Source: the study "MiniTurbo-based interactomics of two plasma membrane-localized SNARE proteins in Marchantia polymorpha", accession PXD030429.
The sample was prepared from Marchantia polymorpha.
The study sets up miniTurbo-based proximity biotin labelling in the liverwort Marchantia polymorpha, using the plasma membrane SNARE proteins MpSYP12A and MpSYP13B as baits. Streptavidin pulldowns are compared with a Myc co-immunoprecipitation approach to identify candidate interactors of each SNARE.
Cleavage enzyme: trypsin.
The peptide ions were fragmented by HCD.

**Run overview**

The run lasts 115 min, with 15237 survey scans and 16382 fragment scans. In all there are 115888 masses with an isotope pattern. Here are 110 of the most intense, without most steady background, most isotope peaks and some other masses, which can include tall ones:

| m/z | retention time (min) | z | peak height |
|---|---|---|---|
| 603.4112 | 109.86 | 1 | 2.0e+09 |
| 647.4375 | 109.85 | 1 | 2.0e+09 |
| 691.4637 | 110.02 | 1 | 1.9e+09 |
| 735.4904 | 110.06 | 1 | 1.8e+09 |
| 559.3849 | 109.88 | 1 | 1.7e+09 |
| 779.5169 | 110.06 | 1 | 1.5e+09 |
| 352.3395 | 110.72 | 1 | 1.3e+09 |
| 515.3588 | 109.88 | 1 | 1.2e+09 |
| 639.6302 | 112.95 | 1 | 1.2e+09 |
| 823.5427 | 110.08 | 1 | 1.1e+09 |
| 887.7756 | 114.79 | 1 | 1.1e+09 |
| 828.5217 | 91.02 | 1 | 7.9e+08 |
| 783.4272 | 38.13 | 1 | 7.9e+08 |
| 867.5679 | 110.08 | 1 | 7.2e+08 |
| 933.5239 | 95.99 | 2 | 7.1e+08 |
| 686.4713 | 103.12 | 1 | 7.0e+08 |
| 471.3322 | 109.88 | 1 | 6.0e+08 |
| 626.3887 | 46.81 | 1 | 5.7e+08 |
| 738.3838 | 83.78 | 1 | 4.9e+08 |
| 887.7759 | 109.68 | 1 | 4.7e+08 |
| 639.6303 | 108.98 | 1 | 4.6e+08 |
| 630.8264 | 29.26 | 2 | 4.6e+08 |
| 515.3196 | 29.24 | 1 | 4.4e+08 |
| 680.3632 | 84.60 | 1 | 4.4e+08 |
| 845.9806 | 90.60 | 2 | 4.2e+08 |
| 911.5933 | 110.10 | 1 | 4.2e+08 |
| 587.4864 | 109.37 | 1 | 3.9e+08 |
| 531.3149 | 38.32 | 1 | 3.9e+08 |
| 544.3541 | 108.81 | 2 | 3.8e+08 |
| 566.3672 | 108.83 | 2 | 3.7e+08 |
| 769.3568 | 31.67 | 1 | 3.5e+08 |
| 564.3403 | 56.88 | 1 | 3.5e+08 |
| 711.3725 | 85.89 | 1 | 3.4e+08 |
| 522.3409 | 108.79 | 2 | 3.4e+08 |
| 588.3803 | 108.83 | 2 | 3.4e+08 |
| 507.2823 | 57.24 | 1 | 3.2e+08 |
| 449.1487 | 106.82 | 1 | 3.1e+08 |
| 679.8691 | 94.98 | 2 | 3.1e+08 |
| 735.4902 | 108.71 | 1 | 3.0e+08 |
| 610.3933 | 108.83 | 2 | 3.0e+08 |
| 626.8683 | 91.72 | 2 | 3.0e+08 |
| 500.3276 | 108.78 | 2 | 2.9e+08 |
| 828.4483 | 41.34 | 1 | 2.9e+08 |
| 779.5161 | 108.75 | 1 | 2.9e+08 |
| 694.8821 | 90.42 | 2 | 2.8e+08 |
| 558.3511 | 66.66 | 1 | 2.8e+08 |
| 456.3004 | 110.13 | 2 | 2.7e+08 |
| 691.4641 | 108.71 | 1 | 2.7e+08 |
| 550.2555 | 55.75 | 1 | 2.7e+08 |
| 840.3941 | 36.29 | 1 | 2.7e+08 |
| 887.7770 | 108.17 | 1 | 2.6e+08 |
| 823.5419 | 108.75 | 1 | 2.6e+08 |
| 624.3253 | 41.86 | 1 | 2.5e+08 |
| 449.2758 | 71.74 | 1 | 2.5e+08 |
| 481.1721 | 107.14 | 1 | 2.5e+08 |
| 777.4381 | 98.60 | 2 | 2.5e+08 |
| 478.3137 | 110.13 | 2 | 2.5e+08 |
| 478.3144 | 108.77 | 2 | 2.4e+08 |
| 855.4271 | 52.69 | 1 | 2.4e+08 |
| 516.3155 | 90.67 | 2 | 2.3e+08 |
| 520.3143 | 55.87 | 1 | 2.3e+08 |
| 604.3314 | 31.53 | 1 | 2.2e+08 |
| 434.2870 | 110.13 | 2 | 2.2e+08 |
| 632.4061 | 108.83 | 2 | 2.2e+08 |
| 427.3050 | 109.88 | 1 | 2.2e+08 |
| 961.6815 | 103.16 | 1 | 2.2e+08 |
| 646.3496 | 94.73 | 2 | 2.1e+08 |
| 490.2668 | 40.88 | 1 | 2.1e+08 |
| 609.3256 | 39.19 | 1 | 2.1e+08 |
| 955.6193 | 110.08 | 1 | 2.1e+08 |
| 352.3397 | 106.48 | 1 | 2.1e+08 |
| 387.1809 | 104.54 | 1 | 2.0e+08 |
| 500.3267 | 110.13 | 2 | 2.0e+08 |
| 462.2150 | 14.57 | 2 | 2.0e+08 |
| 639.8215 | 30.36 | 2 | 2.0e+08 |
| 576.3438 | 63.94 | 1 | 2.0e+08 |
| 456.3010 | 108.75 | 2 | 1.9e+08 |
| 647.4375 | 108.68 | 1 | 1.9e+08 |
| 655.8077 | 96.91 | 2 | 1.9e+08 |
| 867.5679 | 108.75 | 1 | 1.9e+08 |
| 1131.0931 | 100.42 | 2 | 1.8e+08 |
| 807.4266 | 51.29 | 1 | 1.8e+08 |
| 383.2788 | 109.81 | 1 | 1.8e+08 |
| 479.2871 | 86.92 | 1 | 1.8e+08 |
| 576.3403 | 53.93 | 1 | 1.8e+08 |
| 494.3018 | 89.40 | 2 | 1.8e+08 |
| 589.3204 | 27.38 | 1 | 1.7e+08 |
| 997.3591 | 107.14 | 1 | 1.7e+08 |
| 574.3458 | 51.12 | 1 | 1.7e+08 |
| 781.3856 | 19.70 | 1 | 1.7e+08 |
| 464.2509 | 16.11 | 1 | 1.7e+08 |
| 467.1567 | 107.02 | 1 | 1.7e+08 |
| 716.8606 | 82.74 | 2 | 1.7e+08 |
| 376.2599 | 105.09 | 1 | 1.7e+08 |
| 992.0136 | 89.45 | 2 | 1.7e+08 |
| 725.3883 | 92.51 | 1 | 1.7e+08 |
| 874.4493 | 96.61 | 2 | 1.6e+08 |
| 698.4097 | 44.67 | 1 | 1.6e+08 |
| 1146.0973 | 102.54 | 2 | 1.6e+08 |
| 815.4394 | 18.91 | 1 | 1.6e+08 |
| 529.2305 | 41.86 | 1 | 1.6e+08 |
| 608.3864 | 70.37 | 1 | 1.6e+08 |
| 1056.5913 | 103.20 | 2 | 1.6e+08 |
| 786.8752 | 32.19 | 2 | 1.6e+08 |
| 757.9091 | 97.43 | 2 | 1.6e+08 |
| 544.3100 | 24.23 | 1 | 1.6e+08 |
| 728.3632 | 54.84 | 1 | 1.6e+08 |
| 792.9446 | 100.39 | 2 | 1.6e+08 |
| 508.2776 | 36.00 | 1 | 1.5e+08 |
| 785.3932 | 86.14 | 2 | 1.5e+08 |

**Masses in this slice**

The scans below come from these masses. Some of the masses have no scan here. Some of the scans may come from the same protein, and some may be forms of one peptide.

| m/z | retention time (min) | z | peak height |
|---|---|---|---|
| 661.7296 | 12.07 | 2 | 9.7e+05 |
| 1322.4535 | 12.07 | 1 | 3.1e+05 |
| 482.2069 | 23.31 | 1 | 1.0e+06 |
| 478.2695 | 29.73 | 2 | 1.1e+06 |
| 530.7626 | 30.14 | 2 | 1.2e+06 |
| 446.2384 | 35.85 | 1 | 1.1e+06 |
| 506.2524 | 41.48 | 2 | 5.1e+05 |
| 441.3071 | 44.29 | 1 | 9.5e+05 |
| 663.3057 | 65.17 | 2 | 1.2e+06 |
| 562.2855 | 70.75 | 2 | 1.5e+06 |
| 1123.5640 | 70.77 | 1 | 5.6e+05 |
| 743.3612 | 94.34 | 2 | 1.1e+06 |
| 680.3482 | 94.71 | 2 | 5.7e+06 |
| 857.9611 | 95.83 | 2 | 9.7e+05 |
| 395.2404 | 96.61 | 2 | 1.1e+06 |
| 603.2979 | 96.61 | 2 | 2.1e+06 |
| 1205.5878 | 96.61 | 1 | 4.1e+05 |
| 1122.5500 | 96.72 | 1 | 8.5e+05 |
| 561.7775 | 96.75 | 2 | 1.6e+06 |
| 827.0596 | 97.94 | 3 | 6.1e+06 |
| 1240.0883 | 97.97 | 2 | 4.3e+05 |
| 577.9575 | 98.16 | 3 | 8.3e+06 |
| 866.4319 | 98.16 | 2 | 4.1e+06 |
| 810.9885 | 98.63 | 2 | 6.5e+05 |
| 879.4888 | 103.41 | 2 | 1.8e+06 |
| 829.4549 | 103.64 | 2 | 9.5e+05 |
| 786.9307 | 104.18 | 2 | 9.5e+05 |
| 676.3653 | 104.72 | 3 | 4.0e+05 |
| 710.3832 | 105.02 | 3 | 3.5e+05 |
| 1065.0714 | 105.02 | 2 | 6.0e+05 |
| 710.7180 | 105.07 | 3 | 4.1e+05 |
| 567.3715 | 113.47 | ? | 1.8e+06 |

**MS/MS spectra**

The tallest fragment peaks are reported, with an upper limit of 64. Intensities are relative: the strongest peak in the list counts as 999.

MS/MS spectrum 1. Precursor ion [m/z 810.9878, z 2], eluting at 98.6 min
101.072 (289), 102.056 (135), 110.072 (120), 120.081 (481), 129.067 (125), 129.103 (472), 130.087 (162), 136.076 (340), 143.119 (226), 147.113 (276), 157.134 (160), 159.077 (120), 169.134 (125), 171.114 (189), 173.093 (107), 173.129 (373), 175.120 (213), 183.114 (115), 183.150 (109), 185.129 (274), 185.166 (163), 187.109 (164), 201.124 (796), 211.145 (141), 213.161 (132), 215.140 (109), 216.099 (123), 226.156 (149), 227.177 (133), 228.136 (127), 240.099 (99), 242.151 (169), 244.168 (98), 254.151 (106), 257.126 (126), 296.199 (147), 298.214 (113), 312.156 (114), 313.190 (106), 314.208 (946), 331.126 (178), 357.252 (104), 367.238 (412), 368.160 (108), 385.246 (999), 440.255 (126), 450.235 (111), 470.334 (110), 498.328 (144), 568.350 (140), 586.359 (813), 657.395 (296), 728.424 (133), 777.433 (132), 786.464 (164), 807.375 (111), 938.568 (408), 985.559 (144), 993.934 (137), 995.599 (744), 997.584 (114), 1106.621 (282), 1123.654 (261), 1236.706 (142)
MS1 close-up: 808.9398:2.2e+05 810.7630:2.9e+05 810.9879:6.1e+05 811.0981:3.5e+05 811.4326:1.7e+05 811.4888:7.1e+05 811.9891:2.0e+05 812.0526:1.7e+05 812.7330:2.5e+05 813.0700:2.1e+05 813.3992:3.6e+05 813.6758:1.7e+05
Best candidate: SLLAIQGPLAAPTLQK
Confidence in the match: almost certain, 99%
Fragment assignments: imm. Q (101.072) | y1-H2O (129.103) | y1-NH3 (130.087) | y1 (147.113) | internal LA-CO (157.134) | a2 (173.129) | b2-H2O (183.114) | internal PL-CO (183.150) | internal LA (185.129) | b2 (201.124) | internal PL (211.145) | internal TL (215.140) | internal LL (227.177) | internal IQ (242.151) | b3-H2O (296.199) | internal LLA (298.214) | internal AIQ (313.190) | b3 (314.208) | a4 (357.252) | b4-H2O (367.238) | b4 (385.246) | internal PTLQ (440.255) | a5 (470.334) | b5 (498.328) | y5-H2O (568.350) | y5 (586.359) | y6 (657.395) | y9 (938.568) | y10 (995.599) | y11-NH3 (1106.621) | y11 (1123.654)

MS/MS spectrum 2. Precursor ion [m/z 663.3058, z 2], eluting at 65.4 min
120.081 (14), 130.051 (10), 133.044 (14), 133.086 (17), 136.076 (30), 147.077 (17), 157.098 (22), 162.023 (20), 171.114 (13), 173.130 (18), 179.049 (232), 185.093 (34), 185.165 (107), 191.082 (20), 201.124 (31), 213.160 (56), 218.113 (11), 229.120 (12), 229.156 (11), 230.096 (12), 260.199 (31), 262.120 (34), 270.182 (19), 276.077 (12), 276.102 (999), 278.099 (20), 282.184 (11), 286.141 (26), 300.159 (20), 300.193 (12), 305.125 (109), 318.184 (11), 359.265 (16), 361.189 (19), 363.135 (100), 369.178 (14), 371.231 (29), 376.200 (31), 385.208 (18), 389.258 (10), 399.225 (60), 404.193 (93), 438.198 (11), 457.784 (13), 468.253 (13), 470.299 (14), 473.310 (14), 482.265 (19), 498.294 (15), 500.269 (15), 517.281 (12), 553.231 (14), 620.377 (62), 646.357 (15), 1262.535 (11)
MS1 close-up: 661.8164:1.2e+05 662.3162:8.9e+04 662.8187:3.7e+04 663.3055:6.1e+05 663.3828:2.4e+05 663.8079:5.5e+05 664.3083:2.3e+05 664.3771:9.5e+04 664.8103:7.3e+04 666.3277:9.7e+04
Best candidate: VIGEVTSGGYSPC(+57.02)
Confidence in the match: almost certain, 99%
Fragment assignments: imm. C(cam) (133.044) | imm. Y (136.076) | internal SP-CO (157.098) | internal IG (171.114) | internal VT-CO (173.130) | y1 (179.049) | internal SP (185.093) | a2 (185.165) | internal VT (201.124) | b2 (213.160) | internal EV (229.120) | b3 (270.182) | y2 (276.102) | internal GEV (286.141) | internal IGE (300.159) | y3 (363.135) | a4 (371.231) | b4 (399.225) | a5 (470.299) | b5 (498.294)

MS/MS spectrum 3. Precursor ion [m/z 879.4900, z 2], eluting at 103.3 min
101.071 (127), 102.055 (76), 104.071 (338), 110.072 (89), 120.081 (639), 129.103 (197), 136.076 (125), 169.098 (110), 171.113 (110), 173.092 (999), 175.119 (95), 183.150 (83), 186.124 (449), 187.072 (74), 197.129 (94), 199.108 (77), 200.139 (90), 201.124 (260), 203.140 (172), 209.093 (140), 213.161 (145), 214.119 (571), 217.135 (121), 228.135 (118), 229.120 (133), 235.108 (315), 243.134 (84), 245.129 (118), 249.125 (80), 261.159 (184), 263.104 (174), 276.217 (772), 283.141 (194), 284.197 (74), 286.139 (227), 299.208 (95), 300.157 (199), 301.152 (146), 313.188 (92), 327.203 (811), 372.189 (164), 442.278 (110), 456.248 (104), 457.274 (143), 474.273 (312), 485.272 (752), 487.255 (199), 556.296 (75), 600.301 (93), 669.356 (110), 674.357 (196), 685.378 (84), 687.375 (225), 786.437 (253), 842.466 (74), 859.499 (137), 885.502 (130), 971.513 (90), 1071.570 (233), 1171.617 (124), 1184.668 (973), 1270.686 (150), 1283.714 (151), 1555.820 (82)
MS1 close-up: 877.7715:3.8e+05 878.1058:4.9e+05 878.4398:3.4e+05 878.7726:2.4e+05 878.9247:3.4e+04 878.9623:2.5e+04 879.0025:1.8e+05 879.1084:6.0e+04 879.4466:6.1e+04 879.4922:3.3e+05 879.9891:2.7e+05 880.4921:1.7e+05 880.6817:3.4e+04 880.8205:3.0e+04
Best candidate: GKDAIPFLESLVVADIA
Confidence in the match: almost certain, 99%
Fragment assignments: imm. E (102.055) | imm. F (120.081) | b2-NH3 (169.098) | b2 (186.124) | y2 (203.140) | b3-H2O (283.141) | internal VAD (286.139) | y3-H2O (300.157) | b3 (301.152) | b4 (372.189) | a5 (457.274) | b5 (485.272) | internal PFLE (487.255) | b13^2 (685.378) | b8 (842.466) | b9 (971.513) | b11 (1171.617) | b12 (1270.686) | b15 (1555.820)

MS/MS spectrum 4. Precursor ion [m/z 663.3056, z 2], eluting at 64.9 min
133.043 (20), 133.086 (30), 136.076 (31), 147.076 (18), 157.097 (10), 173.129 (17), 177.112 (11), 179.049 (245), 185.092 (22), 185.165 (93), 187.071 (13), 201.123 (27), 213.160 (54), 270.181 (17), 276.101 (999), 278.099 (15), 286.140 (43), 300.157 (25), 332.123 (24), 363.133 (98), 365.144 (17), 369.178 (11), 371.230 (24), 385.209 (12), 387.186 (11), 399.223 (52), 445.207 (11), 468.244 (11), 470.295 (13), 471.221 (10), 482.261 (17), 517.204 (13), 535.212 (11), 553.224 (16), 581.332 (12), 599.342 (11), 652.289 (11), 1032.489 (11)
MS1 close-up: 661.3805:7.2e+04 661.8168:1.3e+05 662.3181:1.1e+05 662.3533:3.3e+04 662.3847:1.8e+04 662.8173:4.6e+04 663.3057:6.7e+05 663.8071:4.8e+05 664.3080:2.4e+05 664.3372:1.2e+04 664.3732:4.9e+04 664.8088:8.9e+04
Same precursor as scan 2. The peaks in common include scan 2's b2, b3, b4, y1, y2 and y3.
Best candidate: VIGEVTSGGYSPC(+57.02)
Confidence in the match: almost certain, 99%
Fragment assignments: imm. C(cam) (133.043) | imm. Y (136.076) | internal SP-CO (157.097) | internal VT-CO (173.129) | y1 (179.049) | internal SP (185.092) | a2 (185.165) | internal GE (187.071) | internal VT (201.123) | b2 (213.160) | b3 (270.181) | y2 (276.101) | internal GEV (286.140) | internal IGE (300.157) | y3 (363.133) | internal SGGY (365.144) | a4 (371.230) | internal GEVT (387.186) | b4 (399.223) | b6-H2O (581.332) | b6 (599.342)

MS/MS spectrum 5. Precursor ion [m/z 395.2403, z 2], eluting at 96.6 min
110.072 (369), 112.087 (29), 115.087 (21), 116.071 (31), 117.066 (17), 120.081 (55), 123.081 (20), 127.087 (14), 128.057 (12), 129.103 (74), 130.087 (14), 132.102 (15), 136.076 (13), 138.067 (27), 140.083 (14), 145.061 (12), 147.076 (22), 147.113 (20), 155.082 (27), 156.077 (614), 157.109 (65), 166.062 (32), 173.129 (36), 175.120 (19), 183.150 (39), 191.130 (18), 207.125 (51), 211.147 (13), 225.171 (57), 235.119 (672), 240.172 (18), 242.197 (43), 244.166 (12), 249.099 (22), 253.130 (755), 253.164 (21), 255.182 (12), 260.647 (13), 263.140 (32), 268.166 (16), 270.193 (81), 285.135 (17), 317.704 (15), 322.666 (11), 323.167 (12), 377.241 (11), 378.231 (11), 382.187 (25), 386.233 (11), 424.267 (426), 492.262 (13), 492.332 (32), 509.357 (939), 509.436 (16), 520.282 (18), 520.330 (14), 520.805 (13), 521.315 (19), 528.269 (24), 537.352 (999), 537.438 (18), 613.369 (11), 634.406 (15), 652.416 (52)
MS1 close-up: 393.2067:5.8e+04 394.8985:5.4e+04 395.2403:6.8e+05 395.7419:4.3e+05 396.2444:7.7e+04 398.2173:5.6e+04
Best candidate: RIPGIPH
Confidence in the match: more likely than not, 75%
Fragment assignments: imm. H (110.072) | imm. R-NH3 (112.087) | internal PG-CO (127.087) | y1-H2O (138.067) | internal PG (155.082) | y1 (156.077) | internal IP-CO (183.150) | internal IP (211.147) | y2-H2O (235.119) | a2 (242.197) | y2 (253.130) | b2-NH3 (253.164) | y5^2 (260.647) | internal IPG (268.166) | b2 (270.193) | b6^2 (317.704) | prec-H2O^2 (386.233) | b4 (424.267) | a5 (509.357) | b5-NH3 (520.330) | b5 (537.352) | b6 (634.406)

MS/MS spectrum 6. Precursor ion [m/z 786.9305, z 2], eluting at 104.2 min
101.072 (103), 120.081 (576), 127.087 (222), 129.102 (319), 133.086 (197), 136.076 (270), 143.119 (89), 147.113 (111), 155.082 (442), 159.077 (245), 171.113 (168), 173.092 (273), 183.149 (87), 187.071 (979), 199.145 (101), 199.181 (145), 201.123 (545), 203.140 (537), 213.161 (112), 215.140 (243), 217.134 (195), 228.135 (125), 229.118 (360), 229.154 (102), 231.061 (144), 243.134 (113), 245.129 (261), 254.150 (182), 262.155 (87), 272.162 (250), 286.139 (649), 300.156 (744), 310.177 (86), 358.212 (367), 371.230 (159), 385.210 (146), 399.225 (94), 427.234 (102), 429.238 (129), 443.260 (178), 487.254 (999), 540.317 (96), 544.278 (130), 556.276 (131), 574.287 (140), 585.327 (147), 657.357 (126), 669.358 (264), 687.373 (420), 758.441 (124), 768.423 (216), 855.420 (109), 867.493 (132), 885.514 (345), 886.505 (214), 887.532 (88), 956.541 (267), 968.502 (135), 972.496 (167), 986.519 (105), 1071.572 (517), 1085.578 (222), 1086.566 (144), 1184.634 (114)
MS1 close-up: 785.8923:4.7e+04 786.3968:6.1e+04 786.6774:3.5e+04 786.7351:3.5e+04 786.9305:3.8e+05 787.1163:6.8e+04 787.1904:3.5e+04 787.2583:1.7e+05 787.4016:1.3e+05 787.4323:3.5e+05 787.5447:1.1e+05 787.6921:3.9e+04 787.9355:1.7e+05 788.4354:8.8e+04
Relative to scan 3, the neutral mass is about 185.12 Da lighter. The peaks in common include scan 3's y2. Moved by the same mass: that scan's b4 to 187.071 (b2 here), b5 to 300.156 (b3 here), b8 to 657.357 (b6 here), b11 to 986.519 (b9 here), b12 to 1085.578 (b10 here).
Best candidate: DAIPFLESLVVADIA
Confidence in the match: almost certain, 99%
Fragment assignments: imm. F (120.081) | a2 (159.077) | b2 (187.071) | y2 (203.140) | a3 (272.162) | internal VAD (286.139) | b3 (300.156) | internal IPF (358.212) | internal VVAD (385.210) | internal VADI (399.225) | internal PFLE (487.254) | b5 (544.278) | internal PFLES (574.287) | b6 (657.357) | internal PFLESL (687.373) | b8-H2O (855.420) | b9-H2O (968.502) | b9 (986.519) | b10 (1085.578) | b11 (1184.634)

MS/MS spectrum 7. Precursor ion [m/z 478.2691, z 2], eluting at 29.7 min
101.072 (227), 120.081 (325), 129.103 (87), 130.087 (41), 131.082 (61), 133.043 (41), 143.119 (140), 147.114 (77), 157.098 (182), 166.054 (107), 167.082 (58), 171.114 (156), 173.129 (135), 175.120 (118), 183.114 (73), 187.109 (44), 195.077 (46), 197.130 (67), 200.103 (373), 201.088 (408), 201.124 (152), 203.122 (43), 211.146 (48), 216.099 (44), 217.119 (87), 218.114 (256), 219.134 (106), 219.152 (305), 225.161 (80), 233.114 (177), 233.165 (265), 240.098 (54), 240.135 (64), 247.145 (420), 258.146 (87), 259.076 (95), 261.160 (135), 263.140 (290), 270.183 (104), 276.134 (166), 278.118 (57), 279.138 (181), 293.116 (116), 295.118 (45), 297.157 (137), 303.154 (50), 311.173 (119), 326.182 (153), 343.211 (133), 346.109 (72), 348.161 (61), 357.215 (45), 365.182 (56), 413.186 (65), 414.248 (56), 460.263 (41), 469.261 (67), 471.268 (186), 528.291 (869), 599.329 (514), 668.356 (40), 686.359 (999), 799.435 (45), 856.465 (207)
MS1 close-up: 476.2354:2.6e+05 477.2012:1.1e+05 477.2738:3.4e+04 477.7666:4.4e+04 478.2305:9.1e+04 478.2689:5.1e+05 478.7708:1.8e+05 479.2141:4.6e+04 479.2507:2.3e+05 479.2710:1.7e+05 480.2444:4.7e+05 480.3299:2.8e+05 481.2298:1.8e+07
Best candidate: VGLSAGGAPAR
Confidence in the match: almost certain, 99%
Fragment assignments: a2 (129.103) | b2 (157.098) | y1 (175.120) | internal SAG (216.099) | internal APA (240.135) | internal GLS (258.146) | b3 (270.183) | internal GAPA (297.157) | y3-NH3 (326.182) | y3 (343.211) | b4 (357.215) | y4 (414.248) | prec-H2O^2 (469.261) | y5 (471.268) | y6 (528.291) | y7 (599.329) | y8-H2O (668.356) | y8 (686.359) | y9 (799.435) | y10 (856.465)

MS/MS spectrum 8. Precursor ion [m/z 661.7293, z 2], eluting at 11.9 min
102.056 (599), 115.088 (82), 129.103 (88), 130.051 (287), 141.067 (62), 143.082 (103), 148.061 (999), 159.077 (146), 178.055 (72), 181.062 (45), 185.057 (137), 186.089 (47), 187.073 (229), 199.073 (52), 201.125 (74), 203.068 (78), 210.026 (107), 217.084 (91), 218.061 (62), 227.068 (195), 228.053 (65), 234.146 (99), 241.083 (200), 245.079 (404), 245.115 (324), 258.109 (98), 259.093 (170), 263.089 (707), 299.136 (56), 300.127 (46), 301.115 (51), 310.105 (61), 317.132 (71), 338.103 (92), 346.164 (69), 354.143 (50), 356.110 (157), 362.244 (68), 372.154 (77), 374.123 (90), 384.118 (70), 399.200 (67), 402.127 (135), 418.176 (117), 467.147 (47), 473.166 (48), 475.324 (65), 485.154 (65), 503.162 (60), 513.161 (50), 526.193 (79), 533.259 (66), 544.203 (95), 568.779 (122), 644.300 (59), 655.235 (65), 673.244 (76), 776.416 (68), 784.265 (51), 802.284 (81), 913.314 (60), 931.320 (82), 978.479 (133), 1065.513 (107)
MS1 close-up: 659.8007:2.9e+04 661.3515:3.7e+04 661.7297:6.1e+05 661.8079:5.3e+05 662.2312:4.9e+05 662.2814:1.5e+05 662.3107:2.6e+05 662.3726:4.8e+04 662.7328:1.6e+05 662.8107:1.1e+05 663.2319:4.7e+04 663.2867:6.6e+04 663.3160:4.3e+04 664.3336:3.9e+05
Best candidate: AAGGDGDEEEEDE
Confidence in the match: highly likely, 95%
Fragment assignments: imm. E (102.056) | a2 (115.088) | y1-H2O (130.051) | b2 (143.082) | y1 (148.061) | internal AGG (186.089) | internal EE-H2O (241.083) | y2-H2O (245.079) | internal EE (259.093) | y2 (263.089) | internal AGGD (301.115) | b5-H2O (354.143) | b5 (372.154) | y3-H2O (374.123) | y4-H2O (503.162) | b7-H2O (526.193) | b7 (544.203) | b8-H2O (655.235) | b8 (673.244) | b9 (802.284) | b10-H2O (913.314)

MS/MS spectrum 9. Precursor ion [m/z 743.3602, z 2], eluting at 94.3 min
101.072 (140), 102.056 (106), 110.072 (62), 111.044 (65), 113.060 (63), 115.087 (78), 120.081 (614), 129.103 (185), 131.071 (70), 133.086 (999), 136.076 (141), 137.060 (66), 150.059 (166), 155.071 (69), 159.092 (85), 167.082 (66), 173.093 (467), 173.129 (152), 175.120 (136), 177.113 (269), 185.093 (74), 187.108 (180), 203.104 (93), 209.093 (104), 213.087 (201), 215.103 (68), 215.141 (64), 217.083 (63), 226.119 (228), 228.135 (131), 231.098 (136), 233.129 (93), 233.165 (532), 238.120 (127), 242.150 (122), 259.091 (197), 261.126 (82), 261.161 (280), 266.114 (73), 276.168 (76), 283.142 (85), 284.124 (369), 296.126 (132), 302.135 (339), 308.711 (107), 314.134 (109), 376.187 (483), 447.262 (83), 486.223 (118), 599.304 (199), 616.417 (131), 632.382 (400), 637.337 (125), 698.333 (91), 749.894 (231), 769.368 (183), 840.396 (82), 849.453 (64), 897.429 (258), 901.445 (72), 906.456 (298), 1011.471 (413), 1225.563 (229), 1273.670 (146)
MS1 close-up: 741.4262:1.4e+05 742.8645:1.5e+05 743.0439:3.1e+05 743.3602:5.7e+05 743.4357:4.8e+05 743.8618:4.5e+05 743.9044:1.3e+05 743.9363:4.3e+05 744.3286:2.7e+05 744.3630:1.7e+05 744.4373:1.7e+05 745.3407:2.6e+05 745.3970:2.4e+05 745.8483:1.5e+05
Best candidate: FLDVNGAAC(+57.02)YVTR
Confidence in the match: almost certain, 99%
Fragment assignments: imm. F (120.081) | imm. Y (136.076) | y1 (175.120) | a2 (233.165) | b2 (261.161) | y2 (276.168) | b3 (376.187) | y5 (698.333) | y6 (769.368) | y7 (840.396) | y8 (897.429) | y9 (1011.471) | y11 (1225.563)

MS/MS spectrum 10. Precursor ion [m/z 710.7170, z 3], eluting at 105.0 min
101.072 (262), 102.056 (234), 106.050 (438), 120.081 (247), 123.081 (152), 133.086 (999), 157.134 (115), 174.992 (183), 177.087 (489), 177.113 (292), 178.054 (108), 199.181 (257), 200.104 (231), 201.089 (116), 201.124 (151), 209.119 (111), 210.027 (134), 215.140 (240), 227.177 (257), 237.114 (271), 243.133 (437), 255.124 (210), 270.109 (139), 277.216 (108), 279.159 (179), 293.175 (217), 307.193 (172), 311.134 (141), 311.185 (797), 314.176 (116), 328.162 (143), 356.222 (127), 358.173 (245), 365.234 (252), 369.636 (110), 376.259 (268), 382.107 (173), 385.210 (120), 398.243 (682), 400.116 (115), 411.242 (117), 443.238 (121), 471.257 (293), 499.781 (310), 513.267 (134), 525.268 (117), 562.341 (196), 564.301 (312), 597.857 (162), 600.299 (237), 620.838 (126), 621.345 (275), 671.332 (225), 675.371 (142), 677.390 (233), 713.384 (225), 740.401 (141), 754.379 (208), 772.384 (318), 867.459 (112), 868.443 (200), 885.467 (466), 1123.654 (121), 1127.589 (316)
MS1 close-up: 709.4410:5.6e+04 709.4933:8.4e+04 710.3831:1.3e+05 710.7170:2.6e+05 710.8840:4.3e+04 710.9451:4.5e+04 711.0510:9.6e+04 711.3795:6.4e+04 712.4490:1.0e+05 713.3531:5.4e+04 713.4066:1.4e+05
Best candidate: QAQITTELIEIISGAAALEAS with an M+1 precursor
Confidence in the match: highly likely, 90%
Fragment assignments: a1 (101.072) | imm. E (102.056) | y1 (106.050) | y2 (177.087) | b2 (200.104) | b3-NH3 (311.134) | b3 (328.162) | internal AALE (385.210) | b5-NH3 (525.268) | y8-H2O (671.332) | b7-H2O (754.379) | b7 (772.384) | b8-H2O (867.459) | b8-NH3 (868.443) | b8 (885.467) | b10 (1127.589)

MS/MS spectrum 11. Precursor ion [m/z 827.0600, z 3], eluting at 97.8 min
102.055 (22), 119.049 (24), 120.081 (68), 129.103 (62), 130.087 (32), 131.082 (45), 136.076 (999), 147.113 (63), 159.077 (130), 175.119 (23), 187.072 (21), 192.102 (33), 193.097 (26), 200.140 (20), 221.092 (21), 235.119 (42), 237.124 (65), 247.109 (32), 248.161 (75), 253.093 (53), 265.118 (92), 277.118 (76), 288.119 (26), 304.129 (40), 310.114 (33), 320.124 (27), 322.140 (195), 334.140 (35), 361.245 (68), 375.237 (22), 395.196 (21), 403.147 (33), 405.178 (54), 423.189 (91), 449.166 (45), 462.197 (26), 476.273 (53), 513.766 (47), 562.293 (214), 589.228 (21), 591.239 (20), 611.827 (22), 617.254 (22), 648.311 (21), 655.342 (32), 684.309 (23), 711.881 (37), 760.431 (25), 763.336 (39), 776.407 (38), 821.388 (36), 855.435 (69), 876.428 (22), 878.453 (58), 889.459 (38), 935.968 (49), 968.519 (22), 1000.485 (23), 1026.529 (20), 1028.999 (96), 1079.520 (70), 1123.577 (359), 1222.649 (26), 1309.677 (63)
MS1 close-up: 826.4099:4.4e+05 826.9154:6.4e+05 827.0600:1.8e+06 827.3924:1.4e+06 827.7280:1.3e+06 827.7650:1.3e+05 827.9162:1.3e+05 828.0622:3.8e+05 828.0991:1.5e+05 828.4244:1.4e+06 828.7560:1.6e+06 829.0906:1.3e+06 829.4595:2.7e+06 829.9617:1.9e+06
Best candidate: TGYTGEDGFEISVPHENAVDLTK
Confidence in the match: almost certain, 99%
Fragment assignments: imm. E (102.055) | imm. F (120.081) | y1-H2O (129.103) | y1-NH3 (130.087) | a2 (131.082) | imm. Y (136.076) | y1 (147.113) | b2 (159.077) | internal GE (187.072) | internal GY-CO (193.097) | internal GY (221.092) | internal PH (235.119) | internal YT-CO (237.124) | internal YT-H2O (247.109) | y2 (248.161) | internal YT (265.118) | internal FE (277.118) | internal TGE (288.119) | b3-H2O (304.129) | internal DGF (320.124) | b3 (322.140) | internal GFE (334.140) | y3 (361.245) | a4 (395.196) | internal TGED (403.147) | b4-H2O (405.178) | b4 (423.189) | internal EDGF (449.166) | b5-H2O (462.197) | y4 (476.273) | y9^2 (513.766) | y10^2 (562.293) | b6-H2O (591.239) | y11^2 (611.827) | internal PHENAV (648.311) | y12^2 (655.342) | y13^2 (711.881) | y14^2 (776.407) | prec-NH3^3 (821.388) | y16^2 (878.453) | y8 (889.459) | y17^2 (935.968) | y18^2 (1000.485) | y9 (1026.529) | y19^2 (1028.999) | y20^2 (1079.520) | y10 (1123.577) | y11 (1222.649) | y12 (1309.677)

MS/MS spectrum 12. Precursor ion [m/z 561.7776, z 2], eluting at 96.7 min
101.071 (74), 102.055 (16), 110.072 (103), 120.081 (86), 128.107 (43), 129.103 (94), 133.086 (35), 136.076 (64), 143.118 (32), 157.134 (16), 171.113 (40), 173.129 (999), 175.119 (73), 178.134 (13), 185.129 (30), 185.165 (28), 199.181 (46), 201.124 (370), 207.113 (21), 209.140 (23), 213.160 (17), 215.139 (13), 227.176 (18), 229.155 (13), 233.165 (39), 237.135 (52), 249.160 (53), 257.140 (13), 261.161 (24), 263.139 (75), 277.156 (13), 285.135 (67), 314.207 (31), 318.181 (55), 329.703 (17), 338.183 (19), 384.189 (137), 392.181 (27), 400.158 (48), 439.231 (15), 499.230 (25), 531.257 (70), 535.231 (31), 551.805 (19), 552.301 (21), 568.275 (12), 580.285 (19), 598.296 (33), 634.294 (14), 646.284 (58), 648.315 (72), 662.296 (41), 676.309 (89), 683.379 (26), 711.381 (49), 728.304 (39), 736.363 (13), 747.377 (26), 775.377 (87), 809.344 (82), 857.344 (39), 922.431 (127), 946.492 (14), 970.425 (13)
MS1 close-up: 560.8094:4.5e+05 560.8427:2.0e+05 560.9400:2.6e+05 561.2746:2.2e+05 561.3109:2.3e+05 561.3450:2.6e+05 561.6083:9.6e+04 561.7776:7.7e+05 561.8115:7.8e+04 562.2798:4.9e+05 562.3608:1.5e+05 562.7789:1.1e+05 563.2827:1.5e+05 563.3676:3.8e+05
Best candidate: TVLYDFHVE
Confidence in the match: almost certain, 99%
Fragment assignments: imm. E (102.055) | imm. H (110.072) | imm. F (120.081) | imm. Y (136.076) | a2 (173.129) | internal VL-CO (185.165) | b2 (201.124) | internal HV-CO (209.140) | internal VL (213.160) | internal HV (237.135) | internal LY-CO (249.160) | internal FH-CO (257.140) | internal LY (277.156) | internal FH (285.135) | b3 (314.207) | y3 (384.189) | internal LYD (392.181) | internal DFHV (499.230) | y4 (531.257) | y5 (646.284) | y6 (809.344) | y7 (922.431)

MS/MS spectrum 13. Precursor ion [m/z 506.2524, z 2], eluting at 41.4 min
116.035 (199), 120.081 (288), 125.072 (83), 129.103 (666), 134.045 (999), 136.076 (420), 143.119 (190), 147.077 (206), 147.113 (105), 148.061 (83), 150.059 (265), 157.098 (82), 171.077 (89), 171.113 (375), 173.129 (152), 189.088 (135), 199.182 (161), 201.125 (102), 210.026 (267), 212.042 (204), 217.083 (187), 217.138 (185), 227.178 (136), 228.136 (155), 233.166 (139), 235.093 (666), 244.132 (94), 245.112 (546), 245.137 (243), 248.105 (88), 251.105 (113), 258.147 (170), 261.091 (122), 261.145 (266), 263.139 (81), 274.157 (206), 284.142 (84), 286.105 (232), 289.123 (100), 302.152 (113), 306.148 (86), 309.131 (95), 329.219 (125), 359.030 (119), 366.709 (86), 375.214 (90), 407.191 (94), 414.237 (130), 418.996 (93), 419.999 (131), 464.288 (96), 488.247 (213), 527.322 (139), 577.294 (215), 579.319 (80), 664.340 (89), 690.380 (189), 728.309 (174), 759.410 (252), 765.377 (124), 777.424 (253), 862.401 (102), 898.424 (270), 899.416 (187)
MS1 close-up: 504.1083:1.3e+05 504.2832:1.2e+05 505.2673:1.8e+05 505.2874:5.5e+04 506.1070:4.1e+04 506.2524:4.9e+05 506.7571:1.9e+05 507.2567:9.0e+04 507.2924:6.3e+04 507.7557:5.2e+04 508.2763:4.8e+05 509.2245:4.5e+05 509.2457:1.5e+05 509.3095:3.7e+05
Best candidate: IGIKDYSTD
Confidence in the match: almost certain, 99%
Fragment assignments: y1-H2O (116.035) | y1 (134.045) | imm. Y (136.076) | a2 (143.119) | b2 (171.113) | y2-H2O (217.083) | y2 (235.093) | internal GIKD (414.237) | b5 (527.322) | b6 (690.380) | y6 (728.309) | b7-H2O (759.410) | b7 (777.424) | y8 (898.424)

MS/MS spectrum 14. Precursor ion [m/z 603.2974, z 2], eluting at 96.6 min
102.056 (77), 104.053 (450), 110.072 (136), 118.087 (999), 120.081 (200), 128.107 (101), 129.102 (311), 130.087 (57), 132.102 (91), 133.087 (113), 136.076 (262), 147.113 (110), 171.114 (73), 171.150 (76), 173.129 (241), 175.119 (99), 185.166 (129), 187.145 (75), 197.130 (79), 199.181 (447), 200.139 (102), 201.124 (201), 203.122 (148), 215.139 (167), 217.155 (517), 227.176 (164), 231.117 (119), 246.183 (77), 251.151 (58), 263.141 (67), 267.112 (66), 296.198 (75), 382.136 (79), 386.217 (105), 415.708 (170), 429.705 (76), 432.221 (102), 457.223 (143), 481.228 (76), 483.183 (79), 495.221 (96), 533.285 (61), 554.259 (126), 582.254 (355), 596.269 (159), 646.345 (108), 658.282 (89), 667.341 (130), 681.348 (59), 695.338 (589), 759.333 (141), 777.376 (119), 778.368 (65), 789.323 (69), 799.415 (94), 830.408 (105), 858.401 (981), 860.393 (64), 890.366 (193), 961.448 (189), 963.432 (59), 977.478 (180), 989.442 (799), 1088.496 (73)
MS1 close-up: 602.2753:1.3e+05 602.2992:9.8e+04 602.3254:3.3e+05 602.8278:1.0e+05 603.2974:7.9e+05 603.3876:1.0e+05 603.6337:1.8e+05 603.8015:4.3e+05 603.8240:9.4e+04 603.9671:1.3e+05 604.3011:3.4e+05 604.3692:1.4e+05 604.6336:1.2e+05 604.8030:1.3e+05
Best candidate: VTDEHIYMVV
Confidence in the match: almost certain, 99%
Fragment assignments: imm. E (102.056) | imm. M (104.053) | imm. H (110.072) | y1 (118.087) | imm. Y (136.076) | a2 (173.129) | b2 (201.124) | internal MV-CO (203.122) | y2 (217.155) | internal MV (231.117) | internal HI (251.151) | internal DEH (382.136) | b7^2 (429.705) | internal TDEH (483.183) | b8^2 (495.221) | a5 (554.259) | b5 (582.254) | a6 (667.341) | b6 (695.338) | a7 (830.408) | b7 (858.401) | a8 (961.448) | b8 (989.442)

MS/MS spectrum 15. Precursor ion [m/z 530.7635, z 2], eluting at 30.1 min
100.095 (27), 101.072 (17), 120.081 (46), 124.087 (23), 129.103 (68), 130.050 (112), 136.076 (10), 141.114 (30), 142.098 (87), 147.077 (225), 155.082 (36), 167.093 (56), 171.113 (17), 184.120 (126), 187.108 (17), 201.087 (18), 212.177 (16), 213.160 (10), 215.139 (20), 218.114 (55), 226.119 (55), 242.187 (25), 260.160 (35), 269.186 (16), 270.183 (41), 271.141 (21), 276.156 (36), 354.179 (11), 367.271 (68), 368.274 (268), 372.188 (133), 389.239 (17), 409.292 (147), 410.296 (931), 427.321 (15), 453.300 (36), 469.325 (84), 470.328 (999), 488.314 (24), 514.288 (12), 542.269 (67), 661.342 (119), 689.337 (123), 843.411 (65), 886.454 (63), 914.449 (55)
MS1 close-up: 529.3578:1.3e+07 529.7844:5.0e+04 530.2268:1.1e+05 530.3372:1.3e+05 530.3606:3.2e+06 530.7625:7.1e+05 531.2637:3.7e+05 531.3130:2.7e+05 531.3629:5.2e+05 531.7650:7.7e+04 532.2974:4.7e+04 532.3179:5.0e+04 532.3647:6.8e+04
Best candidate: RAEANFPGAQ
Confidence in the match: more likely than not, 80%
Fragment assignments: imm. Q (101.072) | imm. F (120.081) | y1-NH3 (130.050) | y1 (147.077) | y2-NH3 (201.087) | y2 (218.114) | internal PGA (226.119) | y4-H2O (354.179) | y4 (372.188) | b5 (542.269) | a6 (661.342) | b6 (689.337) | b8 (843.411) | a9 (886.454) | b9 (914.449)

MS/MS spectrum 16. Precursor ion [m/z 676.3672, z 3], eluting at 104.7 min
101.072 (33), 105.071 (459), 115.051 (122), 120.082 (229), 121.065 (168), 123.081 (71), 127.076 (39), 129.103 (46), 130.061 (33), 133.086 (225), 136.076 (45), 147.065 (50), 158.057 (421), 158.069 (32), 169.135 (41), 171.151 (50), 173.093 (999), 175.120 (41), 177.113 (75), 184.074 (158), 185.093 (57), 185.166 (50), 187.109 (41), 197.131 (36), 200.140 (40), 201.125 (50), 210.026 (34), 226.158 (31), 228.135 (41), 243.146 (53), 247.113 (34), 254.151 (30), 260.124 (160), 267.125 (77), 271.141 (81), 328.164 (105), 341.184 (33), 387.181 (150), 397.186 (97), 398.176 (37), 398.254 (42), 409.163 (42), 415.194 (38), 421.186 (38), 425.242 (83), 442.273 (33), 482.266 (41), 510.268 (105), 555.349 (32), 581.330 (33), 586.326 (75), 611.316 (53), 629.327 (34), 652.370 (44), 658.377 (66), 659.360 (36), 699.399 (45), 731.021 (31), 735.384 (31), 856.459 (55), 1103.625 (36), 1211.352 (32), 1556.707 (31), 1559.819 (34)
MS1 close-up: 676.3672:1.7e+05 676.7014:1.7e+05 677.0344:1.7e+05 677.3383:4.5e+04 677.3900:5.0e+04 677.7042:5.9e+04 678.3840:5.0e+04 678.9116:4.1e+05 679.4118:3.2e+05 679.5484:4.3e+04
Best candidate: unassigned

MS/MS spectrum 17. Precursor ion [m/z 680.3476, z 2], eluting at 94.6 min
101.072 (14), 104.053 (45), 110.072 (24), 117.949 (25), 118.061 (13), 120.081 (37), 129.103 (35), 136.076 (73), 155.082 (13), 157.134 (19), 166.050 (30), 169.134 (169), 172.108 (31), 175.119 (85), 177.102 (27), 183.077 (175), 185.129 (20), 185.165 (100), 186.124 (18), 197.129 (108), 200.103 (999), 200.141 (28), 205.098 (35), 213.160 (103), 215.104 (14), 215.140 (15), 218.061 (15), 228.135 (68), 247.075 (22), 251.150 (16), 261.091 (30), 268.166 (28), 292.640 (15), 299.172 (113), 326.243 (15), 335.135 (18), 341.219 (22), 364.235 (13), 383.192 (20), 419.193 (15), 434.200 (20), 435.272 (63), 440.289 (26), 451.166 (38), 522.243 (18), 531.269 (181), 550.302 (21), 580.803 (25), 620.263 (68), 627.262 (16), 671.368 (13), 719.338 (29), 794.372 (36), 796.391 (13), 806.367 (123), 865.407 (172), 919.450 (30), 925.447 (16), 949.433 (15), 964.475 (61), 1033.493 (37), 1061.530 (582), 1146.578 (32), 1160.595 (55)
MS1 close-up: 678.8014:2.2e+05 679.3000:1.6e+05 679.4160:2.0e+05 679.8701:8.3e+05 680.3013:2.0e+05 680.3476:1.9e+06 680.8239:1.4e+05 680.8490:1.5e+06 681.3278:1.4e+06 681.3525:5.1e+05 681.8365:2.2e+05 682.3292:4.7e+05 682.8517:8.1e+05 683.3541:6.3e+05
Best candidate: AQVPVADEDLFR
Confidence in the match: almost certain, 99%
Fragment assignments: imm. Q (101.072) | imm. F (120.081) | internal VP-CO (169.134) | a2 (172.108) | y1 (175.119) | b2-NH3 (183.077) | internal VP (197.129) | b2 (200.103) | internal QV-CO (200.141) | internal QV (228.135) | internal PVA (268.166) | b3 (299.172) | internal PVAD (383.192) | y3 (435.272) | y9^2 (531.269) | y4 (550.302) | y10^2 (580.803) | internal PVADED (627.262) | y6 (794.372) | y7 (865.407) | y8 (964.475) | y9 (1061.530) | y10 (1160.595)

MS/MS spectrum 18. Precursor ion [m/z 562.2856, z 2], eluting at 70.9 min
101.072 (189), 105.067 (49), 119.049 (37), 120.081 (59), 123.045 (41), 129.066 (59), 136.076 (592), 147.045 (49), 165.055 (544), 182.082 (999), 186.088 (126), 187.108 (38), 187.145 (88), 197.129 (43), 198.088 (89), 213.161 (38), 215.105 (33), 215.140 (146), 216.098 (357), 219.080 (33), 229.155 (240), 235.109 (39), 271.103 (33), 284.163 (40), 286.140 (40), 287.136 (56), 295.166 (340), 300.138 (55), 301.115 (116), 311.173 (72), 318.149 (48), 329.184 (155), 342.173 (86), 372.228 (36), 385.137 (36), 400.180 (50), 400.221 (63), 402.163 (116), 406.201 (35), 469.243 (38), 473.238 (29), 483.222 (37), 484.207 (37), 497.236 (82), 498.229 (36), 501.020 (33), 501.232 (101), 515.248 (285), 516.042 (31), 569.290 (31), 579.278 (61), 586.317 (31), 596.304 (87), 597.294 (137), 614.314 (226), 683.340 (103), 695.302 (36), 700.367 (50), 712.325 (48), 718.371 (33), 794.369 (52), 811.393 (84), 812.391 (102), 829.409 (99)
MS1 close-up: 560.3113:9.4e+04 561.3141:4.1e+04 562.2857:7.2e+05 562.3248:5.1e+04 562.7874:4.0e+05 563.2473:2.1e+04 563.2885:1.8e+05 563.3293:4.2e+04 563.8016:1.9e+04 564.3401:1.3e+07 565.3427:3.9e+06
Best candidate: LTNADVSQIY
Confidence in the match: almost certain, 99%
Fragment assignments: imm. Q (101.072) | imm. Y (136.076) | y1 (182.082) | internal NA (186.088) | internal VS (187.108) | a2 (187.145) | b2-H2O (197.129) | internal TN-H2O (198.088) | internal DV (215.105) | b2 (215.140) | internal TN (216.098) | internal ADV (286.140) | internal TNA (287.136) | y2 (295.166) | internal NAD (301.115) | b3-H2O (311.173) | b3 (329.184) | a4 (372.228) | b4 (400.221) | internal TNAD (402.163) | y3-NH3 (406.201) | b5-H2O (497.236) | b5 (515.248) | b6-H2O (596.304) | b6-NH3 (597.294) | b6 (614.314) | b7-H2O (683.340) | b8-H2O (811.393) | b8 (829.409)

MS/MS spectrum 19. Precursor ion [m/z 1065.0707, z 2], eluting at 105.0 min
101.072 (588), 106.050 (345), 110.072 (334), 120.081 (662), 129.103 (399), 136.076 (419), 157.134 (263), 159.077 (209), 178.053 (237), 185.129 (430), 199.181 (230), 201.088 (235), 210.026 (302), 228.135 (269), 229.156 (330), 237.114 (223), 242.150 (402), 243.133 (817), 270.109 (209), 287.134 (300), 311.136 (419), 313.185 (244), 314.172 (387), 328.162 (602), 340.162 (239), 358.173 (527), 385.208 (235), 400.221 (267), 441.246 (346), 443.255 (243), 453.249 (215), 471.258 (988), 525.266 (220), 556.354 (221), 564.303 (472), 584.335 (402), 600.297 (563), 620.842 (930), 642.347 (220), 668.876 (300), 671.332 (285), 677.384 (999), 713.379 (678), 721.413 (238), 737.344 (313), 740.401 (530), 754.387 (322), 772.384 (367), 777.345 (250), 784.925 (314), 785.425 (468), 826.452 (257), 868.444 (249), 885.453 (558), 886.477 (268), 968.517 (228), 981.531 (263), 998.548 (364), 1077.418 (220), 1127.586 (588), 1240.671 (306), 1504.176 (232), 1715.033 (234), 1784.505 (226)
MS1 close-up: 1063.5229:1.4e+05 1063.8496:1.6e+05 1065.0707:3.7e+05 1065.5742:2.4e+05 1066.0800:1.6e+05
Best candidate: QAQITTELIEIISGAAALEAS
Confidence in the match: highly likely, 90%
Fragment assignments: a1 (101.072) | y1 (106.050) | y2-H2O (159.077) | internal SGAA (287.134) | b3-NH3 (311.136) | internal AQI (313.185) | internal ALE (314.172) | b3 (328.162) | internal AALE (385.208) | b4 (441.246) | b5-NH3 (525.266) | y8-H2O (671.332) | b7-H2O (754.387) | b7 (772.384) | b8-NH3 (868.444) | b8 (885.453) | b9-NH3 (981.531) | b9 (998.548) | b10 (1127.586) | b11 (1240.671)

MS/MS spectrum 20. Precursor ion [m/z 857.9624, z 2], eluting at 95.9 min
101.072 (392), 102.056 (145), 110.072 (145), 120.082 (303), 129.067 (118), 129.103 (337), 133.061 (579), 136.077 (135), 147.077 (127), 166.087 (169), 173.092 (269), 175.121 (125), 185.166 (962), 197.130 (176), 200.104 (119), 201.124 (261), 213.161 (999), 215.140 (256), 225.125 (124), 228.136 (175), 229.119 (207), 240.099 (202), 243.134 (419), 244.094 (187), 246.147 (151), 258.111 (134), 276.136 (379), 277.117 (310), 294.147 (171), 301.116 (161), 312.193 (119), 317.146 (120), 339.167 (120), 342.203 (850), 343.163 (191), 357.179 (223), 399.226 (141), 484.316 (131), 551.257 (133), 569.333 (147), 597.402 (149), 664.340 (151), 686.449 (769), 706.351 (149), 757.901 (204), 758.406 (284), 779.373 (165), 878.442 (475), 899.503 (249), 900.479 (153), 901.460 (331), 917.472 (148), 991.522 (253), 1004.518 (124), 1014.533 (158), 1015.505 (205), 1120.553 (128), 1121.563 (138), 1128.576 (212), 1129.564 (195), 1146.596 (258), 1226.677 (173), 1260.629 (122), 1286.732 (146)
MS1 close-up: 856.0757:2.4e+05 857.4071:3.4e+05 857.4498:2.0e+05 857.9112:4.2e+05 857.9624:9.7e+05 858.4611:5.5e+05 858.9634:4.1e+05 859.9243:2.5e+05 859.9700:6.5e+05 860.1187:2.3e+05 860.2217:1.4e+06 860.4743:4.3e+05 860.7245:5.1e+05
Best candidate: VLEINPNHPIVQDLN
Confidence in the match: almost certain, 99%
Fragment assignments: imm. Q (101.072) | imm. E (102.056) | imm. H (110.072) | y1 (133.061) | a2 (185.166) | b2 (213.161) | y2-H2O (228.136) | y2-NH3 (229.119) | y2 (246.147) | internal EIN-H2O (339.167) | b3 (342.203) | y3-H2O (343.163) | internal EIN (357.179) | b5 (569.333) | b8 (917.472) | b9 (1014.533) | y10-H2O (1128.576) | y10-NH3 (1129.564) | y10 (1146.596) | b11 (1226.677) | y11 (1260.629)

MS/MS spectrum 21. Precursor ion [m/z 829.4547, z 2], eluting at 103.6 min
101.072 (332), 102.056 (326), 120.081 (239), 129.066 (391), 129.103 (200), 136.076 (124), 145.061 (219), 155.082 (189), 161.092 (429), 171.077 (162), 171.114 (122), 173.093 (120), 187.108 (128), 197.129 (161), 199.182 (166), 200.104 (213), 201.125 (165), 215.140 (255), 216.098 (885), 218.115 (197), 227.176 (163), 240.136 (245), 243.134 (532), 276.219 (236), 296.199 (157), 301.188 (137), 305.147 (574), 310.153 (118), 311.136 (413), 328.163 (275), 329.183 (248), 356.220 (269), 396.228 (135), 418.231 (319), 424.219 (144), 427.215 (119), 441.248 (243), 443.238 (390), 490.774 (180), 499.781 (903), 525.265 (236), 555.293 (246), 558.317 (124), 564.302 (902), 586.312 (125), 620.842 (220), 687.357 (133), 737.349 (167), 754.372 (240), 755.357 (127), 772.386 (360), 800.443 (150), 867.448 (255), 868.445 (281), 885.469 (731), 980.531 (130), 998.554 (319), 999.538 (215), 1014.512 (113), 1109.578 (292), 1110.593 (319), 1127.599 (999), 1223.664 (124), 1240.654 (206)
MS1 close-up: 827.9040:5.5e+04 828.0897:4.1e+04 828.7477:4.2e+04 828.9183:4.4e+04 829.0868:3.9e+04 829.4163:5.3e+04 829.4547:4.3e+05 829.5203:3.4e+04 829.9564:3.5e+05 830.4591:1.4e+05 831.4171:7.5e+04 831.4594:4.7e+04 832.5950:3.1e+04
Relative to scan 19, the neutral mass is about 471.23 Da lighter. Shared peaks include scan 19's b3, b4, b7, b8, b9 and b10.
Best candidate: QAQITTELIEIISGAA
Confidence in the match: almost certain, 99%
Fragment assignments: a1 (101.072) | imm. E (102.056) | internal GA (129.066) | internal SG (145.061) | y2 (161.092) | internal IT-H2O (197.129) | internal LI-CO (199.182) | b2 (200.104) | internal IS (201.125) | internal IT (215.140) | internal SGA (216.098) | y3 (218.115) | internal LI (227.176) | internal EL (243.134) | y4 (305.147) | b3-H2O (310.153) | b3-NH3 (311.136) | b3 (328.163) | internal ISGA (329.183) | internal ELI (356.220) | y5 (418.231) | b4-NH3 (424.219) | b4 (441.248) | b5-NH3 (525.265) | b7-H2O (754.372) | b7-NH3 (755.357) | b7 (772.386) | b8-NH3 (868.445) | b8 (885.469) | b9 (998.554) | b10-H2O (1109.578) | b10 (1127.599) | b11-NH3 (1223.664)

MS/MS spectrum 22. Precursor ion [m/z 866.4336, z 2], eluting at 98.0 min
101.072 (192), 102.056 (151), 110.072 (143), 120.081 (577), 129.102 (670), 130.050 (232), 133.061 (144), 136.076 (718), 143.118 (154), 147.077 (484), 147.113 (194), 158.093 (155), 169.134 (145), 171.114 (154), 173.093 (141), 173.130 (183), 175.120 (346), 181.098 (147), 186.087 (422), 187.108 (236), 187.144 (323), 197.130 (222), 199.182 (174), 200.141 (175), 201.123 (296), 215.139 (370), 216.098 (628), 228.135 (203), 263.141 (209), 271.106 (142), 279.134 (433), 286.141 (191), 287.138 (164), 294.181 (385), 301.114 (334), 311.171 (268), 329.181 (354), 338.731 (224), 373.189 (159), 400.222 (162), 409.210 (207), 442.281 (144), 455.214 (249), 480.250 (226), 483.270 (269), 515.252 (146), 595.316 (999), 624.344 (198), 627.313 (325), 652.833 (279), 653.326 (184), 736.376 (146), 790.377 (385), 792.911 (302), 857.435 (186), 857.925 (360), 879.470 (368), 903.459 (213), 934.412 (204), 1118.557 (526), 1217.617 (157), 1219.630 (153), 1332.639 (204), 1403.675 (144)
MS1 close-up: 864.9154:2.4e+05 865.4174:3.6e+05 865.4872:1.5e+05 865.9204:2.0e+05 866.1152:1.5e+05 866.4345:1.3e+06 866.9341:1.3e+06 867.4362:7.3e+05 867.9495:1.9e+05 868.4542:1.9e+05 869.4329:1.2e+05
Compared with scan 18, this peptide measures about 608.30 Da heavier. Shared peaks include scan 18's b2, b3, b4 and b5. Shifted by that mass: that scan's y1 to 790.377 (y6 here), y2 to 903.459 (y7 here).
Best candidate: LTNADVSQIYFADFK
Confidence in the match: almost certain, 99%
Fragment assignments: imm. Q (101.072) | imm. F (120.081) | y1-H2O (129.102) | imm. Y (136.076) | y1 (147.113) | a2 (187.144) | b2-H2O (197.130) | b2 (215.139) | internal ADV (286.141) | internal TNA (287.138) | y2 (294.181) | internal NAD (301.114) | b3-H2O (311.171) | b3 (329.181) | b4 (400.222) | y3 (409.210) | y4 (480.250) | b5 (515.252) | y5 (627.313) | y6 (790.377) | prec-H2O^2 (857.435) | prec-NH3^2 (857.925) | y7 (903.459) | y9 (1118.557) | y10 (1217.617) | y11 (1332.639) | y12 (1403.675)

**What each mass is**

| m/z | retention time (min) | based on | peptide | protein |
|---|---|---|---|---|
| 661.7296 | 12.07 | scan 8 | AAGGDGDEEEEDE | Uncharacterized protein (A0A176WT10) |
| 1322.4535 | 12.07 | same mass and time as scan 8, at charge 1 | AAGGDGDEEEEDE | Uncharacterized protein (A0A176WT10) |
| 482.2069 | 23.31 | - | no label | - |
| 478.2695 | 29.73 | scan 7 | VGLSAGGAPAR | Aminomethyltransferase, mitochondrial (A0A176WBQ4) |
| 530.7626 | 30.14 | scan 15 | RAEANFPGAQ (uncertain) | Aminomethyltransferase, mitochondrial (A0A176WBQ4), if the peptide is right |
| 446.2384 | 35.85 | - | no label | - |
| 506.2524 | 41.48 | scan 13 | IGIKDYSTD | Tyrosinase copper-binding domain-containing protein (A0AAF6BK96) |
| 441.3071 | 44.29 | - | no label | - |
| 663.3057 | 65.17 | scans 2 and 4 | VIGEVTSGGYSPC(+57.02) | Aminomethyltransferase, mitochondrial (A0A176WBQ4) |
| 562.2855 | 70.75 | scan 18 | LTNADVSQIY | Aminomethyltransferase, mitochondrial (A0A176WBQ4) |
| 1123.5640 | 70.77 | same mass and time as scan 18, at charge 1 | LTNADVSQIY | Aminomethyltransferase, mitochondrial (A0A176WBQ4) |
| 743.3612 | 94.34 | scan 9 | FLDVNGAAC(+57.02)YVTR | Aminomethyltransferase, mitochondrial (A0A176WBQ4) |
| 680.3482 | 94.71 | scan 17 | AQVPVADEDLFR | Tyrosinase copper-binding domain-containing protein (A0AAF6BK96) |
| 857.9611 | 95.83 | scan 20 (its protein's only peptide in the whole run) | VLEINPNHPIVQDLN | Histidine kinase/HSP90-like ATPase domain-containing protein (A0A176VSW0) (rests on one peptide) |
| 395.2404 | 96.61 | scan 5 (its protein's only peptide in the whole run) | RIPGIPH (uncertain) | 60S ribosomal protein L34 (A0A176WNY9), if the peptide is right (rests on one peptide) |
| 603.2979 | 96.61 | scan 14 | VTDEHIYMVV | Aminomethyltransferase, mitochondrial (A0A176WBQ4) |
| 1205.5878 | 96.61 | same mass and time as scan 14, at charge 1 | VTDEHIYMVV | Aminomethyltransferase, mitochondrial (A0A176WBQ4) |
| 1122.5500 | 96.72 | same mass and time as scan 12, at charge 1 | TVLYDFHVE | Aminomethyltransferase, mitochondrial (A0A176WBQ4) |
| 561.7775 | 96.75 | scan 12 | TVLYDFHVE | Aminomethyltransferase, mitochondrial (A0A176WBQ4) |
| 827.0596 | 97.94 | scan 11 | TGYTGEDGFEISVPHENAVDLTK | Aminomethyltransferase, mitochondrial (A0A176WBQ4) |
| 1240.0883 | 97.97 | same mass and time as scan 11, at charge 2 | TGYTGEDGFEISVPHENAVDLTK | Aminomethyltransferase, mitochondrial (A0A176WBQ4) |
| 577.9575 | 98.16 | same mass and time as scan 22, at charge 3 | LTNADVSQIYFADFK | Aminomethyltransferase, mitochondrial (A0A176WBQ4) |
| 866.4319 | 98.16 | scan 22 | LTNADVSQIYFADFK | Aminomethyltransferase, mitochondrial (A0A176WBQ4) |
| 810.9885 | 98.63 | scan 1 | SLLAIQGPLAAPTLQK | Aminomethyltransferase, mitochondrial (A0A176WBQ4) |
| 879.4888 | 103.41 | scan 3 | GKDAIPFLESLVVADIA | Aminomethyltransferase, mitochondrial (A0A176WBQ4) |
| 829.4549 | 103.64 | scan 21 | QAQITTELIEIISGAA | ATP synthase subunit gamma, mitochondrial (A0AAF6BWB4) |
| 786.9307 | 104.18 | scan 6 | DAIPFLESLVVADIA | Aminomethyltransferase, mitochondrial (A0A176WBQ4) |
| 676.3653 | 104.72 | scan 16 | no label | - |
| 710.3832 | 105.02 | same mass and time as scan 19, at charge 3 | QAQITTELIEIISGAAALEAS | ATP synthase subunit gamma, mitochondrial (A0AAF6BWB4) |
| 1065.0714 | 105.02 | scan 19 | QAQITTELIEIISGAAALEAS | ATP synthase subunit gamma, mitochondrial (A0AAF6BWB4) |
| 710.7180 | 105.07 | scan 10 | QAQITTELIEIISGAAALEAS with an M+1 precursor | ATP synthase subunit gamma, mitochondrial (A0AAF6BWB4) |
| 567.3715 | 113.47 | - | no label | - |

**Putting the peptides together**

- Scans 1, 2, 3, 4, 6, 7, 9, 11, 12, 14, 18 and 22: 11 peptides of Aminomethyltransferase, mitochondrial (AXG93_1474s1190, A0A176WBQ4). These scans cover residues 466-474, 521-537, 565-574, 609-675, 753-763 and 775-787 of its 835 residues. Scan 15 may belong here too.
- Scans 10, 19 and 21: 2 peptides of ATP synthase subunit gamma, mitochondrial (Mp_7g05150, A0AAF6BWB4). These scans cover residues 312-332 of its 332 residues.
- Scans 13 and 17: 2 peptides of Tyrosinase copper-binding domain-containing protein (Mp_5g19980, A0AAF6BK96). These scans cover residues 541-552 and 567-575 of its 603 residues.